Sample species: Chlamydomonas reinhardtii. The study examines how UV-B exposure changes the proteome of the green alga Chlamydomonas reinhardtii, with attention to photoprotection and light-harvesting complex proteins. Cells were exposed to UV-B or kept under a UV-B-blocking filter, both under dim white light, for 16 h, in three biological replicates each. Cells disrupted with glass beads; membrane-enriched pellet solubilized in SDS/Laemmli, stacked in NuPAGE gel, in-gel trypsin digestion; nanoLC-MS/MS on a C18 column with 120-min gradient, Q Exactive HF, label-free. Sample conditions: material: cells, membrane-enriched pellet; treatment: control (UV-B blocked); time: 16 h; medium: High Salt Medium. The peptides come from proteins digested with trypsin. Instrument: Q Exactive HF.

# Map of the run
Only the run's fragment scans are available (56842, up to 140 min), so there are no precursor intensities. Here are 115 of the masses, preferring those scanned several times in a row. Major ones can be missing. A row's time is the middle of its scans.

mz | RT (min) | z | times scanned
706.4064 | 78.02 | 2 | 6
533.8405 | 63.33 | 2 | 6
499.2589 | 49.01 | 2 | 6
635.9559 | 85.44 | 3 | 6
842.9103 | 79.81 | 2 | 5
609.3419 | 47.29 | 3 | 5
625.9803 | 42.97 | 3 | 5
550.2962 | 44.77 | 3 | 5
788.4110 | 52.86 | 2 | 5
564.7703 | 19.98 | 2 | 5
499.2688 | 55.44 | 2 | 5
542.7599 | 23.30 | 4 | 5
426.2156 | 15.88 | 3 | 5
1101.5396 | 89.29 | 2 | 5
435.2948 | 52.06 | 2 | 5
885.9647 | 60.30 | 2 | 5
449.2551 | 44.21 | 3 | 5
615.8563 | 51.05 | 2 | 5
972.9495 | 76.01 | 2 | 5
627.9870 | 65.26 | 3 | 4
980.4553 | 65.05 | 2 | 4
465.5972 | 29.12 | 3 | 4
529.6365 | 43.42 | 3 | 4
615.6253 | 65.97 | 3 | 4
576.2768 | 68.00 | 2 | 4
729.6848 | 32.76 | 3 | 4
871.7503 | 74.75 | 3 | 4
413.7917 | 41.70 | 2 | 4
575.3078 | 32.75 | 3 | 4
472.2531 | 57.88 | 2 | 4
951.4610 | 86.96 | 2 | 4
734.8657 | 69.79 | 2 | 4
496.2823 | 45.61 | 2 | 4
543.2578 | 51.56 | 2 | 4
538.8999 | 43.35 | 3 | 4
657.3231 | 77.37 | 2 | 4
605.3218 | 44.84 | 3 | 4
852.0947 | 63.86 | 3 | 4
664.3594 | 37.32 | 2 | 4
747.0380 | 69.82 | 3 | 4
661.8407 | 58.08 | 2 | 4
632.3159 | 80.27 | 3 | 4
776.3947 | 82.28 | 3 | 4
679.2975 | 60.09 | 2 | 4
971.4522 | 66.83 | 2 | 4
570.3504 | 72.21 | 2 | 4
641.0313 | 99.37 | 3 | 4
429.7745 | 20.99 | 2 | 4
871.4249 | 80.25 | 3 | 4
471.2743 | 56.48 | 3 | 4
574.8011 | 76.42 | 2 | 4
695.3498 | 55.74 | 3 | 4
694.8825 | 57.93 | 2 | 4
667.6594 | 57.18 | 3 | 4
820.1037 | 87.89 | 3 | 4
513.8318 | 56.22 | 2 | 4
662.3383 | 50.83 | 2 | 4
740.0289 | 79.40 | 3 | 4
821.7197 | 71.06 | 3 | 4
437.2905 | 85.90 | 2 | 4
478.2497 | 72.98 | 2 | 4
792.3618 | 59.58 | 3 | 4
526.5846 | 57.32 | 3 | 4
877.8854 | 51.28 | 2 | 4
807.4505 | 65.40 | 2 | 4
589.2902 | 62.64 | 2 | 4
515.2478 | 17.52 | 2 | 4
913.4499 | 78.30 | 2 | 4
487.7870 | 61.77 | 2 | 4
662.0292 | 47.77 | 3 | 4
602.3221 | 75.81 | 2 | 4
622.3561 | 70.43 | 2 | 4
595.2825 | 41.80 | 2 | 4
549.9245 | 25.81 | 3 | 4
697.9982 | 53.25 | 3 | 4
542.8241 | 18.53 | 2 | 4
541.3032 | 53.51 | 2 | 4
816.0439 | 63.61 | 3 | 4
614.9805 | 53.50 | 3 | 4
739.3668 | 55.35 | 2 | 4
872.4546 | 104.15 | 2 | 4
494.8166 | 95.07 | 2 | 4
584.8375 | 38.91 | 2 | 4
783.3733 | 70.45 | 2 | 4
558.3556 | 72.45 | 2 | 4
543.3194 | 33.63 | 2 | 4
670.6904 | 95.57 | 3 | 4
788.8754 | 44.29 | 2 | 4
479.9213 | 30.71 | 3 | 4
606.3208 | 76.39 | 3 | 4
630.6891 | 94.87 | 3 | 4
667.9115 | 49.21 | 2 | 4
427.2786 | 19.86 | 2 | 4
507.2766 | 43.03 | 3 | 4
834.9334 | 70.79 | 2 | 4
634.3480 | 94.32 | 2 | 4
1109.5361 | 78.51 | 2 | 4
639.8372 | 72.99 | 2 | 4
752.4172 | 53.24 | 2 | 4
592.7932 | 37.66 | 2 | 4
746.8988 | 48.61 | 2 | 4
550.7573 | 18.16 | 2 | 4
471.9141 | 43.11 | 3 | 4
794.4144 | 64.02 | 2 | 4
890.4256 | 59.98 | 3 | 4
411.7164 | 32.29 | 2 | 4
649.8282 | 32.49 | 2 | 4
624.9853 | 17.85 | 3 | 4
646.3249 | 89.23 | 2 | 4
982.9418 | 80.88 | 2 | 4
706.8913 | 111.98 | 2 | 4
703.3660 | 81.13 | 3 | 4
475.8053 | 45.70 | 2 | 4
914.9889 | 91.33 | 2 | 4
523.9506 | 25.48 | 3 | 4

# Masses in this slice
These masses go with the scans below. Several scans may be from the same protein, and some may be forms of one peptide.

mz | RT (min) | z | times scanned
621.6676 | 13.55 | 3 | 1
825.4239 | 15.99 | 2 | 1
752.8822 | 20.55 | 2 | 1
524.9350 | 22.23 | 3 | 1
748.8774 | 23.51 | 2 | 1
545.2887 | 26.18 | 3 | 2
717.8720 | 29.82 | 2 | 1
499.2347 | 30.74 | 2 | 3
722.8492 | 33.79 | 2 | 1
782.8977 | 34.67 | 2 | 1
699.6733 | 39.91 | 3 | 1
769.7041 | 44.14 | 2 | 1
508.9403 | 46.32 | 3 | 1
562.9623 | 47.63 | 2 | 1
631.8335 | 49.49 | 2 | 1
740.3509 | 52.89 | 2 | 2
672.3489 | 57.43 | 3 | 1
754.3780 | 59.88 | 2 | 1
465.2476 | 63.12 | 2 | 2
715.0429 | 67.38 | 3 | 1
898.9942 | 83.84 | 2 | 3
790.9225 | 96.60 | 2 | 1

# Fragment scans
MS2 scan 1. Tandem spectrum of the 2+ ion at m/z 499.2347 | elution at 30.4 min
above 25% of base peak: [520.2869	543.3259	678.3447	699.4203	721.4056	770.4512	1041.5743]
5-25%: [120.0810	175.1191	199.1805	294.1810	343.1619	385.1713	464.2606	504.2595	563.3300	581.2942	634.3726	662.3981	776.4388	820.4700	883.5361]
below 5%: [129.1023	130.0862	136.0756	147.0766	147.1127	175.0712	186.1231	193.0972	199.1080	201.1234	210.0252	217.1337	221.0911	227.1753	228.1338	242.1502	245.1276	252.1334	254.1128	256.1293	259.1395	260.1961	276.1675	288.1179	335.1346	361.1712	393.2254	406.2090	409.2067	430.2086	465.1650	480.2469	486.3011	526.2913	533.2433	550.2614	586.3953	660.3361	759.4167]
Top hit: DGFPTADFK
Reliability: high
Other possibilities: none
Assignments: 120.0810: F immonium, 129.1023: y1-H2O, 130.0862: y1-NH3, 147.1127: y1, 294.1810: y2, 409.2067: y3, 480.2469: y4, 581.2942: y5, 660.3361: y6-H2O, 678.3447: y6
Further peaks fit a co-eluting peptide: GYNVVAFAR (2+, m/z 498.77): 175.1191: y1, 221.0911: b2, 335.1346: b3, 393.2254: y3, 464.2606: y4, 563.3300: y5, 662.3981: y6, 776.4388: y7

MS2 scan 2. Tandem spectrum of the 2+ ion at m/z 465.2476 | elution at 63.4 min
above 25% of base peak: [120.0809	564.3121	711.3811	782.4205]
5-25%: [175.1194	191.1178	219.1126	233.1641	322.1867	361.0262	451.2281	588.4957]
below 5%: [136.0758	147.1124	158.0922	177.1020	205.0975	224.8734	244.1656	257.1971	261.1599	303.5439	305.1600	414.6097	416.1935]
Top hit: FAFIEFR
Reliability: high
Other possibilities: none
Assignments: 120.0809: F immonium, 158.0922: y1-NH3, 175.1194: y1, 191.1178: a2, 219.1126: b2, 233.1641: internal FI-CO, 261.1599: internal FI, 305.1600: y2-NH3, 322.1867: y2, 451.2281: y3, 564.3121: y4, 711.3811: y5, 782.4205: y6

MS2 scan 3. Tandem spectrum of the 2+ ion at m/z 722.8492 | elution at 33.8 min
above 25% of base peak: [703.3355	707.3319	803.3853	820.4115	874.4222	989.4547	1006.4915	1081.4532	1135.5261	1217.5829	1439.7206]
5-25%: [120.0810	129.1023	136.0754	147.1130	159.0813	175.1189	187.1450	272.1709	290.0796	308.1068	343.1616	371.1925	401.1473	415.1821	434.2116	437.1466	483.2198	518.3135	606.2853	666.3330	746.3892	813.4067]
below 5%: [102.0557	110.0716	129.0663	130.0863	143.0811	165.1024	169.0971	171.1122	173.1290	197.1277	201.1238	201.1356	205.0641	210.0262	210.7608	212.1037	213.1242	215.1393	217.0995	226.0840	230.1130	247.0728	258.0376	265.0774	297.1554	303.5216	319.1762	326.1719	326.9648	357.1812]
Top hit: AGVDIDAGDELVDR
Reliability: high
Other possibilities: none
Assignments: 102.0557: E immonium, 129.0663: b2, 175.1189: y1, 343.1616: b4, 415.1821: internal DIDA, 803.3853: y7, 874.4222: y8, 989.4547: y9, 1217.5829: y11

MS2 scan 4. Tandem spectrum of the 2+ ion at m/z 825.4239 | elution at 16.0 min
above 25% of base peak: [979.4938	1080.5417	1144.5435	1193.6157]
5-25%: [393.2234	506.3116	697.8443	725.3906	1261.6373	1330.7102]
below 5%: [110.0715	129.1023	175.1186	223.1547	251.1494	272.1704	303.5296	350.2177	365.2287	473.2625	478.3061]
Top hit: GVVHITGGGM(+15.99)PENIPR
Reliability: fairly high
Other possibilities: none
Assignments: 110.0715: H immonium, 129.1023: a2, 175.1186: y1, 272.1704: y2, 350.2177: internal VHI, 365.2287: a4, 393.2234: b4, 506.3116: b5, 697.8443: y13^2+, 725.3906: y6, 979.4938: y10-CH4SO, 1080.5417: y11-CH4SO, 1144.5435: y11

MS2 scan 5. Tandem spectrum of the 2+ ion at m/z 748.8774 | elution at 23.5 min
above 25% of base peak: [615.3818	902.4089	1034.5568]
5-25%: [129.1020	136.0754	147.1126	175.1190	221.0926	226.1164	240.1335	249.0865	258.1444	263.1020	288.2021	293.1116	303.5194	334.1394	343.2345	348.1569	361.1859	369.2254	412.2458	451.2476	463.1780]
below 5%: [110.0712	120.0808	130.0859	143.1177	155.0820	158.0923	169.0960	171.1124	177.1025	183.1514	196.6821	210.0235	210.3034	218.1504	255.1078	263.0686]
Top hit: (+27.99)-GYVDPNAHLVNAAK
Reliability: fairly high
Other possibilities: none
Assignments: 110.0712: H immonium, 129.1020: y1-H2O, 130.0859: y1-NH3, 136.0754: Y immonium, 147.1126: y1, 218.1504: y2, 221.0926: a2, 249.0865: b2, 348.1569: b3, 412.2458: y8^2+, 463.1780: b4, 615.3818: y6, 1034.5568: y10

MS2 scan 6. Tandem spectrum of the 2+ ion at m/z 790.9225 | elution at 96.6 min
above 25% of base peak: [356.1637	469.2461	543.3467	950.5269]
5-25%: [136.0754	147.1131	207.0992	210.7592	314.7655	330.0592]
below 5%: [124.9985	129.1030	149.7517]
Top hit: (-17.03)-QIMLYSATFPVTVK
Reliability: fairly high
Other possibilities: none
Assignments: 129.1030: y1-H2O, 136.0754: Y immonium, 147.1131: y1, 356.1637: b3, 469.2461: b4, 543.3467: y5

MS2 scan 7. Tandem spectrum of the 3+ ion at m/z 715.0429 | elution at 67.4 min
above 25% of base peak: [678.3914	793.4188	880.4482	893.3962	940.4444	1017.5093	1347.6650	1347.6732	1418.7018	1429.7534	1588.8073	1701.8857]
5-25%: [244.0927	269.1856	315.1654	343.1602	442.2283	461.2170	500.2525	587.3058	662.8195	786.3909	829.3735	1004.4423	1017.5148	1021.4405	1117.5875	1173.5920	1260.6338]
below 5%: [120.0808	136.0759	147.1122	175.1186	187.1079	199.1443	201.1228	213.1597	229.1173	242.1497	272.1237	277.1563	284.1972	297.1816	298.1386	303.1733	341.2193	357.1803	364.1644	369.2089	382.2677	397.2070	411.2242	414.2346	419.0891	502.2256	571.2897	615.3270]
Top hit: AGDVVLGLASSGVHSN(+0.98)GFSLVR
Reliability: high
Other possibilities: none
Assignments: 120.0808: F immonium, 175.1186: y1, 199.1443: internal VV, 201.1228: internal SL, 213.1597: internal VL, 242.1497: internal GLA, 244.0927: b3, 272.1237: internal GDV, 284.1972: internal LGL, 315.1654: a4, 343.1602: b4, 414.2346: a5, 442.2283: b5, 500.2525: y9-H2O^2+, 587.3058: y11^2+, 678.3914: y6, 786.3909: y16-NH3^2+, 793.4188: y7, 880.4482: y8, 1017.5093: y9, 1173.5920: y11, 1260.6338: y12, 1347.6650: y13, 1418.7018: y14, 1588.8073: y16, 1701.8857: y17

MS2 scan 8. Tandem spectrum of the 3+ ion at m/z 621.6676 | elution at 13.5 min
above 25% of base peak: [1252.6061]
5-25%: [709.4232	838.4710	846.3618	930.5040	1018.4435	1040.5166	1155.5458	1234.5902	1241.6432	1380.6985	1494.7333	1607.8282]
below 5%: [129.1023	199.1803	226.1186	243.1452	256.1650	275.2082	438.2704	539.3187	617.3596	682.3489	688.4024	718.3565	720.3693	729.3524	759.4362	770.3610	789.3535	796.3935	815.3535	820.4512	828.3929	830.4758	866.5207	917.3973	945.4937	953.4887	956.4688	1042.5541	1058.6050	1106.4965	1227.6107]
Top hit: AAILNKPDSDEGLTYKK
Reliability: high
Other possibilities: none
Assignments: 129.1023: y1-H2O, 243.1452: internal NK, 256.1650: b3, 275.2082: y2, 438.2704: y3, 539.3187: y4, 682.3489: y12-NH3^2+, 709.4232: y6, 820.4512: y7-H2O, 838.4710: y7, 953.4887: y8, 1040.5166: y9, 1155.5458: y10, 1234.5902: y11-H2O, 1252.6061: y11, 1380.6985: y12, 1494.7333: y13, 1607.8282: y14

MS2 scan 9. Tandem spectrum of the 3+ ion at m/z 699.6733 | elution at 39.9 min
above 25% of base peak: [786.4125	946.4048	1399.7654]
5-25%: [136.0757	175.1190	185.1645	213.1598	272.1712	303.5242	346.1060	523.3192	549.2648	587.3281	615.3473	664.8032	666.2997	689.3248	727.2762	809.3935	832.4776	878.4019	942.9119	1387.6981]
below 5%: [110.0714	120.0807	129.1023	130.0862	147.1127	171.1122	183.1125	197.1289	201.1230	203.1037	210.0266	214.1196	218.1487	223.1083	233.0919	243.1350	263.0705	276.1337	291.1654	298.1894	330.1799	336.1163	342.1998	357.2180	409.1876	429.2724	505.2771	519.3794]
Top hit: VLEVSNTSLHAPC(+57.02)PWDSGK
Reliability: fairly high
Other possibilities: none
Assignments: 110.0714: H immonium, 129.1023: y1-H2O, 130.0862: y1-NH3, 147.1127: y1, 185.1645: a2, 213.1598: b2, 291.1654: y3, 342.1998: b3, 689.3248: y6, 878.4019: y16^2+, 946.4048: y8

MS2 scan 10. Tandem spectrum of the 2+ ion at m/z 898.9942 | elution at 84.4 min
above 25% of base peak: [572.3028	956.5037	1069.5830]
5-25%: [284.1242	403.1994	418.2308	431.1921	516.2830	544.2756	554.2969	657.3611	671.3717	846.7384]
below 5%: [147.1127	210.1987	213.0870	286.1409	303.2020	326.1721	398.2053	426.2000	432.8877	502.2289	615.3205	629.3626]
Top hit: IAPDAFLLGEVVPGN(+0.98)GVK
Reliability: fairly high
Other possibilities: none
Assignments: 147.1127: y1, 213.0870: internal PD, 284.1242: internal APD, 286.1409: internal GEV, 303.2020: y3, 418.2308: y4, 426.2000: internal PGN(+0.98)GV, 431.1921: internal PDAF, 544.2756: internal PDAFL, 572.3028: y6, 657.3611: internal PDAFLL, 671.3717: y7, 956.5037: y10, 1069.5830: y11

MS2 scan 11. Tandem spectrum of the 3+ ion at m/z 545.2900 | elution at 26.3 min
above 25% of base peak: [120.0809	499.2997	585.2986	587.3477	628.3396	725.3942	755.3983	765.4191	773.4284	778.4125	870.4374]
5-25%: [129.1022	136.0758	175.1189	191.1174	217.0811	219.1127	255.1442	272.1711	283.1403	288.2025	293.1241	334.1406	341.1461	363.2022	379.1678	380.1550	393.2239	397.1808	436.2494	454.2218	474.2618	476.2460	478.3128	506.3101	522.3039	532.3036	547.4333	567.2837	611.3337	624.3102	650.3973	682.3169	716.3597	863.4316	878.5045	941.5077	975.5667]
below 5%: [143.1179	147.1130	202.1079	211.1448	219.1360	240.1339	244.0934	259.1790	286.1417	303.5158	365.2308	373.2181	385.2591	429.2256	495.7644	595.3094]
Relative to scan 4, the neutral mass is about 15.99 Da lighter. Shared peaks include that scan's b4, b5, y1, y2 and y6.
Top hit: GVVHITGGGMPENIPR
Reliability: high
Other possibilities: none
Assignments: 129.1022: a2, 175.1189: y1, 255.1442: y2-NH3, 272.1711: y2, 341.1461: internal PEN, 363.2022: y6^2+, 365.2308: a4, 385.2591: y3, 393.2239: b4, 478.3128: a5, 499.2997: y4, 506.3101: b5, 628.3396: y5, 725.3942: y6, 778.4125: b9

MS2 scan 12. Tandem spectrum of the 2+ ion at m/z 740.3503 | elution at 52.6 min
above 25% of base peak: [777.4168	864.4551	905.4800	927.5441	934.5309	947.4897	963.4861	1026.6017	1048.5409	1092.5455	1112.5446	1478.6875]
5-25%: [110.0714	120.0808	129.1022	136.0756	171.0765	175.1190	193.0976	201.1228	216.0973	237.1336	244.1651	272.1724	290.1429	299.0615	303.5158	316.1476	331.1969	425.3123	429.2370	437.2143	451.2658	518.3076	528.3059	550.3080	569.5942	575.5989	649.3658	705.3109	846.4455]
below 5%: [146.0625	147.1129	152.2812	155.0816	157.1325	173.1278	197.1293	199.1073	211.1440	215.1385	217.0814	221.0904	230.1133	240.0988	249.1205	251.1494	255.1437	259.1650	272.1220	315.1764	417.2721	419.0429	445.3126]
Top hit: GYFTM(+15.99)SQVLFDR
Reliability: high
Other possibilities: none
Assignments: 120.0808: F immonium, 136.0756: Y immonium, 175.1190: y1, 193.0976: a2, 221.0904: b2, 290.1429: y2, 437.2143: y3, 550.3080: y4, 649.3658: y5, 777.4168: y6, 846.4455: y7-H2O, 864.4551: y7, 947.4897: y8-CH4SO, 1048.5409: y9-CH4SO, 1112.5446: y9

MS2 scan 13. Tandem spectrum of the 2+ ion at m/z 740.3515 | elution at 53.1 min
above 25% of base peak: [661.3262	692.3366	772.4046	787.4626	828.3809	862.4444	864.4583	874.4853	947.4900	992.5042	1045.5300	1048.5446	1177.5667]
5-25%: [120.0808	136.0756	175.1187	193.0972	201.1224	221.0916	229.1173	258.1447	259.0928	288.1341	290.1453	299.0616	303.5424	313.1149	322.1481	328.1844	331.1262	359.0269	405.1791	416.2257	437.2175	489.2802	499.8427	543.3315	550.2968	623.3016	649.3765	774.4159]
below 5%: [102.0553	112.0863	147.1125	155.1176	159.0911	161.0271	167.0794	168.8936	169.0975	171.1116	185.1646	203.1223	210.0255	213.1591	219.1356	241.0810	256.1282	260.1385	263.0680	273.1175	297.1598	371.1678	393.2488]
Same precursor as scan 12. Shared peaks include that scan's b2, y1, y2, y3, y4 and y7.
Top hit: GYFTM(+15.99)SQVLFDR
Reliability: fairly high
Other possibilities: none
Assignments: 112.0863: R-NH3 immonium, 120.0808: F immonium, 136.0756: Y immonium, 175.1187: y1, 193.0972: a2, 221.0916: b2, 273.1175: y2-NH3, 290.1453: y2, 437.2175: y3, 550.2968: y4, 864.4583: y7, 947.4900: y8-CH4SO, 1048.5446: y9-CH4SO

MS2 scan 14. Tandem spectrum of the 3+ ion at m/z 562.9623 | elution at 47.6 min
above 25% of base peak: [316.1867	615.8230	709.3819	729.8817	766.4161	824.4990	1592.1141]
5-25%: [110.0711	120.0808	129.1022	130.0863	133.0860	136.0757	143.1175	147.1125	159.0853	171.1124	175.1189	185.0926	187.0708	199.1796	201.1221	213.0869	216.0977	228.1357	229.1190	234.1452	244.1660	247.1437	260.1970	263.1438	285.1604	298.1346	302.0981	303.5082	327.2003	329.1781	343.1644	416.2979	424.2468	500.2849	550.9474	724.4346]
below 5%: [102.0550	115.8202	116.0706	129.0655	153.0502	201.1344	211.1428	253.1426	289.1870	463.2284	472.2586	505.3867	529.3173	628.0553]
Top hit: AGVDIDAGDELVDRIK at M+1
Reliability: fairly high
Other possibilities: none
Assignments: 102.0550: E immonium, 129.0655: b2, 129.1022: y1-H2O, 130.0863: y1-NH3, 147.1125: y1, 228.1357: b3, 260.1970: y2, 302.0981: internal GDE, 343.1644: b4, 416.2979: y3, 615.8230: y11^2+, 729.8817: y13^2+

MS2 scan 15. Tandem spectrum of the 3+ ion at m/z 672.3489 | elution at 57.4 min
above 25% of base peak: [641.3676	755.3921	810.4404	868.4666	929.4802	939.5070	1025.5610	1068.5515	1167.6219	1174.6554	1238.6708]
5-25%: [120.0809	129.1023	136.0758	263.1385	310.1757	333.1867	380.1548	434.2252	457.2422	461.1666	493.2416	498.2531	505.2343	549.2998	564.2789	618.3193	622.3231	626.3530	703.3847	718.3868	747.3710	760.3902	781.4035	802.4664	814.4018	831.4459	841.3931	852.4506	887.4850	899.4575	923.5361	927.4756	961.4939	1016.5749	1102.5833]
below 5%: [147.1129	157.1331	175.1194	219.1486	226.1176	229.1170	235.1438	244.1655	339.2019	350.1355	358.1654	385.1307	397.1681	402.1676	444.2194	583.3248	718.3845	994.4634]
Top hit: LSQGEYVAVEALESTYKK
Reliability: fairly high
Other possibilities: none
Assignments: 129.1023: y1-H2O, 136.0758: Y immonium, 147.1129: y1, 229.1170: internal VE, 235.1438: internal YV-CO, 263.1385: internal YV, 350.1355: internal GEY, 626.3530: y5, 755.3921: y6, 868.4666: y7, 899.4575: y16-NH3^2+, 929.4802: b9-H2O, 939.5070: y8, 1068.5515: y9, 1167.6219: y10, 1238.6708: y11

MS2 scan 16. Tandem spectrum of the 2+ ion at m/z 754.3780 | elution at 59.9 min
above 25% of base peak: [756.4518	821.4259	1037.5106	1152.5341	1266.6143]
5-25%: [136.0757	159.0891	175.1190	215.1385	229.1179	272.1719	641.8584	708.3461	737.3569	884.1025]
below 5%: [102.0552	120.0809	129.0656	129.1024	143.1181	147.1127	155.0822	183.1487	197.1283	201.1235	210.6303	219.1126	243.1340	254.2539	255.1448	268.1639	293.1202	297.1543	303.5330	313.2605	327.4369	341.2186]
Top hit: EILDTDLC(+57.02)LYPR
Reliability: high
Other possibilities: none
Assignments: 102.0552: a1, 136.0757: Y immonium, 175.1190: y1, 201.1235: internal LD-CO, 215.1385: a2, 229.1179: internal LD, 243.1340: b2, 255.1448: y2-NH3, 272.1719: y2, 708.3461: y5, 821.4259: y6, 1037.5106: y8, 1152.5341: y9

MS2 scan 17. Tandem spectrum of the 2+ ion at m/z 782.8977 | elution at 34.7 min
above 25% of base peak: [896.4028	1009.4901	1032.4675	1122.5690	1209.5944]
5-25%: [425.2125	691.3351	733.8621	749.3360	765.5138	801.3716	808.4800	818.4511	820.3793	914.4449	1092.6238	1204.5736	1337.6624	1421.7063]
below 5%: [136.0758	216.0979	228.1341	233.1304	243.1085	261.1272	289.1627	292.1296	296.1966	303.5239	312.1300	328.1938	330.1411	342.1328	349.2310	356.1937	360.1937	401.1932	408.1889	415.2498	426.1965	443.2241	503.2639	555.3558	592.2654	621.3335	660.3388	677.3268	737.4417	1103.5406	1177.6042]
Top hit: INQSIIFC(+57.02)NSVNR
Reliability: high
Other possibilities: none
Assignments: 216.0979: internal QS, 228.1341: b2, 243.1085: internal NQ, 289.1627: y2, 312.1300: internal NQS-H2O, 328.1938: a3, 330.1411: internal NQS, 356.1937: b3, 425.2125: b4-H2O, 426.1965: b4-NH3, 443.2241: b4, 749.3360: y6, 896.4028: y7, 1009.4901: y8, 1122.5690: y9, 1209.5944: y10, 1337.6624: y11

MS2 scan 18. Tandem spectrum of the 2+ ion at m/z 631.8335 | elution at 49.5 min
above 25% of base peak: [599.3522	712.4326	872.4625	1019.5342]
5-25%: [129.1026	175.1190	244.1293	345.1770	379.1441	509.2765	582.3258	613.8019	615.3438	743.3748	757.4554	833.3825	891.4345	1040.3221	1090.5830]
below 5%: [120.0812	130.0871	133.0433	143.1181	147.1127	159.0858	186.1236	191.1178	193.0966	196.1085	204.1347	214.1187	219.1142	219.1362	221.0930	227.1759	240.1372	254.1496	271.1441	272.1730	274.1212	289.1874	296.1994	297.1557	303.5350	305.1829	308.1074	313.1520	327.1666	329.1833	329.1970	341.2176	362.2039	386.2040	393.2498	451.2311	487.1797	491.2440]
Top hit: TAAFC(+57.02)IPVVER
Reliability: high
Other possibilities: none
Assignments: 120.0812: F immonium, 133.0433: C(cam) immonium, 175.1190: y1, 191.1178: internal AF-CO, 219.1142: internal AF, 244.1293: b3, 274.1212: internal C(+57.02)I, 296.1994: internal PVV, 308.1074: internal FC(+57.02), 379.1441: internal AFC(+57.02), 386.2040: y3-NH3, 582.3258: y5-NH3, 599.3522: y5, 712.4326: y6, 872.4625: y7, 1019.5342: y8, 1090.5830: y9

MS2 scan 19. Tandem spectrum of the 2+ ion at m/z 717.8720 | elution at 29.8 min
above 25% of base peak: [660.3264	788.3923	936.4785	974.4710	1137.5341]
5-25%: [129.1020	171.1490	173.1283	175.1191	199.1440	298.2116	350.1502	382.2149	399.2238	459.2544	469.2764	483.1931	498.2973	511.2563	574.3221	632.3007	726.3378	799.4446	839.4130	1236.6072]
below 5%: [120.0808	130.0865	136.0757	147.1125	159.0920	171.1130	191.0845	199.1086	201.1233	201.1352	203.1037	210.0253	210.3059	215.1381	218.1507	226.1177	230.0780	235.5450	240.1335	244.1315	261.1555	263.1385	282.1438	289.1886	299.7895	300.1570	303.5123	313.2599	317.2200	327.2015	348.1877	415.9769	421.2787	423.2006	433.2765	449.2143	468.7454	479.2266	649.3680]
Top hit: VVVYWGAGNEAAAK
Reliability: high
Other possibilities: none
Assignments: 129.1020: y1-H2O, 130.0865: y1-NH3, 136.0757: Y immonium, 147.1125: y1, 159.0920: W immonium, 171.1490: a2, 199.1440: b2, 201.1233: y2-NH3, 218.1507: y2, 263.1385: internal VY, 289.1886: y3, 298.2116: b3, 350.1502: internal YW, 479.2266: y10-NH3^2+, 660.3264: y7, 788.3923: y9, 974.4710: y10, 1137.5341: y11, 1236.6072: y12

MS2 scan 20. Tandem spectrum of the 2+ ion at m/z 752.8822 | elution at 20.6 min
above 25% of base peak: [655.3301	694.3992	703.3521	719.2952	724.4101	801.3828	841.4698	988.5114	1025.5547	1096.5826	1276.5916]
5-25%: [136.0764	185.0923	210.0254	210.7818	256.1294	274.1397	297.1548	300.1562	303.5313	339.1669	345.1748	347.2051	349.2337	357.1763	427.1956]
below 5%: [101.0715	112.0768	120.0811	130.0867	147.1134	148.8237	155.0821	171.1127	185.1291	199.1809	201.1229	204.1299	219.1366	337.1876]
Top hit: TTAAATM(+15.99)FPHLTAR
Reliability: fairly high
Other possibilities: none
Assignments: 120.0811: F immonium, 185.0923: b2-H2O, 256.1294: b3-H2O, 274.1397: b3, 345.1748: b4, 347.2051: y3, 694.3992: y6, 841.4698: y7, 988.5114: y8, 1025.5547: y9-CH4SO

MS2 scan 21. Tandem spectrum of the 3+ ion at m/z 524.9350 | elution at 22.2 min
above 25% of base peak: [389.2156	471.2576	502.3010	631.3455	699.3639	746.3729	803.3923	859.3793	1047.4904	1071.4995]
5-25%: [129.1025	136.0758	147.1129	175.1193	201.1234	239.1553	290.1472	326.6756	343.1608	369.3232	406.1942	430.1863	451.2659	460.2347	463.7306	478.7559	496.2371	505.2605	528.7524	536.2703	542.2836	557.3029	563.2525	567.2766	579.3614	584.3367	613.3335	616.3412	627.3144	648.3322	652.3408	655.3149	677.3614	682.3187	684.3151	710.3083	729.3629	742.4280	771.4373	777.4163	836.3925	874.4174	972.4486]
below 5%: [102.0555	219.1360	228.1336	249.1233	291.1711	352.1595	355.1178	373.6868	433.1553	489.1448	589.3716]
Compared with scan 3, this peptide measures about 128.10 Da heavier. The peaks in common include that scan's y1 and y7. Shifted by that mass: that scan's b4 to 471.2576 (b5 here).
Top hit: KAGVDIDAGDELVDR
Reliability: high
Other possibilities: none
Assignments: 102.0555: E immonium, 175.1193: y1, 228.1336: internal AGV, 290.1472: y2, 343.1608: internal AGVD, 373.6868: y6^2+, 389.2156: y3, 471.2576: b5, 502.3010: y4, 584.3367: b6, 613.3335: y5-H2O, 631.3455: y5, 699.3639: b7, 746.3729: y6, 803.3923: y7, 1071.4995: b11

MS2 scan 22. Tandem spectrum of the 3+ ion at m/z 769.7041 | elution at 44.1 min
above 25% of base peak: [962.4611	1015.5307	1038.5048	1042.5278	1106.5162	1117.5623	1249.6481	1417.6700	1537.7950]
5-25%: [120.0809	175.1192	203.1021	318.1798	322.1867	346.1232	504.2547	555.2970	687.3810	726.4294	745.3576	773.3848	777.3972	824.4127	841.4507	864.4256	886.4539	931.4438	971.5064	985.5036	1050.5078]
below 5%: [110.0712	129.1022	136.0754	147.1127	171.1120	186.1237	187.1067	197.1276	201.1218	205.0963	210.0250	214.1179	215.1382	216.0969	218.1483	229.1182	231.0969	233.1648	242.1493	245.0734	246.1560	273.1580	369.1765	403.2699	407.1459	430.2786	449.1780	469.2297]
Top hit: TEDVTNTKGNEFEDYFLKR at M+1
Reliability: high
Other possibilities: none
Assignments: 120.0809: F immonium, 136.0754: Y immonium, 175.1192: y1, 203.1021: a2, 231.0969: b2, 346.1232: b3, 726.4294: y5, 773.3848: y12^2+, 841.4507: y6, 931.4438: y15^2+, 1038.5048: y17^2+, 1117.5623: y8, 1417.6700: y11

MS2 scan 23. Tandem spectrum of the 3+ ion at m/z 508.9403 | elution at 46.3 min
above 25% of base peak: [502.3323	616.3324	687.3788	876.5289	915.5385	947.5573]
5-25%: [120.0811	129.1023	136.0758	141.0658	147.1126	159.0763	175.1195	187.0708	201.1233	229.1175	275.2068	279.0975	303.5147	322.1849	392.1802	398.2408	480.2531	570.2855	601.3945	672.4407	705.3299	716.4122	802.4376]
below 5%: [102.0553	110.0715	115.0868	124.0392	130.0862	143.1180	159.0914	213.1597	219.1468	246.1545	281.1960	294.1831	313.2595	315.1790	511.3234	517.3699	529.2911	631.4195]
Top hit: GEYDLAGFAVGAVKK
Reliability: high
Other possibilities: none
Assignments: 102.0553: E immonium, 120.0811: F immonium, 129.1023: y1-H2O, 130.0862: y1-NH3, 136.0758: Y immonium, 147.1126: y1, 159.0763: a2, 187.0708: b2, 201.1233: internal DL-CO, 229.1175: internal DL, 275.2068: y2, 279.0975: internal YD, 392.1802: internal YDL, 502.3323: y5, 601.3945: y6, 672.4407: y7, 876.5289: y9, 947.5573: y10

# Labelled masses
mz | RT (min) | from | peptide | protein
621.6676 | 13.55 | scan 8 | AAILNKPDSDEGLTYKK | Phosphoribosylformylglycinamidine cyclo-ligase (A8I6R4)
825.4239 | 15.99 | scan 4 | GVVHITGGGM(+15.99)PENIPR | Phosphoribosylformylglycinamidine cyclo-ligase (A8I6R4)
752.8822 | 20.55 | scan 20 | TTAAATM(+15.99)FPHLTAR | Uncharacterized protein (A8HSY0)
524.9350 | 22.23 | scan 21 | KAGVDIDAGDELVDR | Phosphoribosylformylglycinamidine cyclo-ligase (A8I6R4)
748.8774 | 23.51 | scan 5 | (+27.99)-GYVDPNAHLVNAAK | RRM domain-containing protein (A0A2K3D6A7)
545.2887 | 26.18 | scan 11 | GVVHITGGGMPENIPR | Phosphoribosylformylglycinamidine cyclo-ligase (A8I6R4)
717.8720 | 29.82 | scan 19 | VVVYWGAGNEAAAK | Long-chain-fatty-acid--CoA ligase (A0A2K3CZB0)
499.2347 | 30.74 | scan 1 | DGFPTADFK | Long-chain-fatty-acid--CoA ligase (A0A2K3CZB0)
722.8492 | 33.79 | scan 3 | AGVDIDAGDELVDR | Phosphoribosylformylglycinamidine cyclo-ligase (A8I6R4)
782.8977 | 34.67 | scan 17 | INQSIIFC(+57.02)NSVNR | RNA helicase (A8IT25)
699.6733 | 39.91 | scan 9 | VLEVSNTSLHAPC(+57.02)PWDSGK | Phosphoribosylformylglycinamidine cyclo-ligase (A8I6R4)
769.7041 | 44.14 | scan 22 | TEDVTNTKGNEFEDYFLKR at M+1 | RNA helicase (A8IT25)
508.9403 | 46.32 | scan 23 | GEYDLAGFAVGAVKK | Phosphoribosylformylglycinamidine cyclo-ligase (A8I6R4)
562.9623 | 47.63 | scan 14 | AGVDIDAGDELVDRIK at M+1 | Phosphoribosylformylglycinamidine cyclo-ligase (A8I6R4)
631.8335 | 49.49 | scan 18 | TAAFC(+57.02)IPVVER | RNA helicase (A8IT25)
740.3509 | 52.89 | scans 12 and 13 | GYFTM(+15.99)SQVLFDR | Uncharacterized protein (A8HSY0)
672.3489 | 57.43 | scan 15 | LSQGEYVAVEALESTYKK | Long-chain-fatty-acid--CoA ligase (A0A2K3CZB0)
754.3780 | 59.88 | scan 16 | EILDTDLC(+57.02)LYPR | Uncharacterized protein (A8HUP3)
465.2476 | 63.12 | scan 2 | FAFIEFR | RRM domain-containing protein (A0A2K3D6A7)
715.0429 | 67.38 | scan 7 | AGDVVLGLASSGVHSN(+0.98)GFSLVR | Phosphoribosylformylglycinamidine cyclo-ligase (A8I6R4)
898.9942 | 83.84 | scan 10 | IAPDAFLLGEVVPGN(+0.98)GVK | Phosphoribosylformylglycinamidine cyclo-ligase (A8I6R4)
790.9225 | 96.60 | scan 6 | (-17.03)-QIMLYSATFPVTVK | RNA helicase (A8IT25)

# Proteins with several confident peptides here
- Scans 1, 15 and 19: 3 peptides of Long-chain-fatty-acid--CoA ligase (CHLRE_13g566650v5, A0A2K3CZB0). These scans cover residues 37-45, 179-192 and 527-544 of its 686 residues.
- Scans 2 and 5: 2 peptides of RRM domain-containing protein (CHLRE_12g549100v5, A0A2K3D6A7). These scans cover residues 177-183 and 211-224 of its 447 residues.
- Scans 3, 4, 7, 8, 9, 10, 11, 14, 21 and 23: 9 peptides of Phosphoribosylformylglycinamidine cyclo-ligase (CHLRE_07g318750v5, A8I6R4). These scans cover residues 39-71, 185-199, 210-231, 233-251, 279-294 and 354-371 of its 373 residues.
- Scans 6, 17, 18 and 22: 4 peptides of RNA helicase (CHLRE_04g223850v5, A8IT25). These scans cover residues 22-40, 82-92, 206-219 and 268-280 of its 405 residues.
- Scans 12, 13 and 20: 2 peptides of Uncharacterized protein (CHLRE_13g573900v5, A8HSY0). These scans cover residues 113-124 and 268-281 of its 713 residues.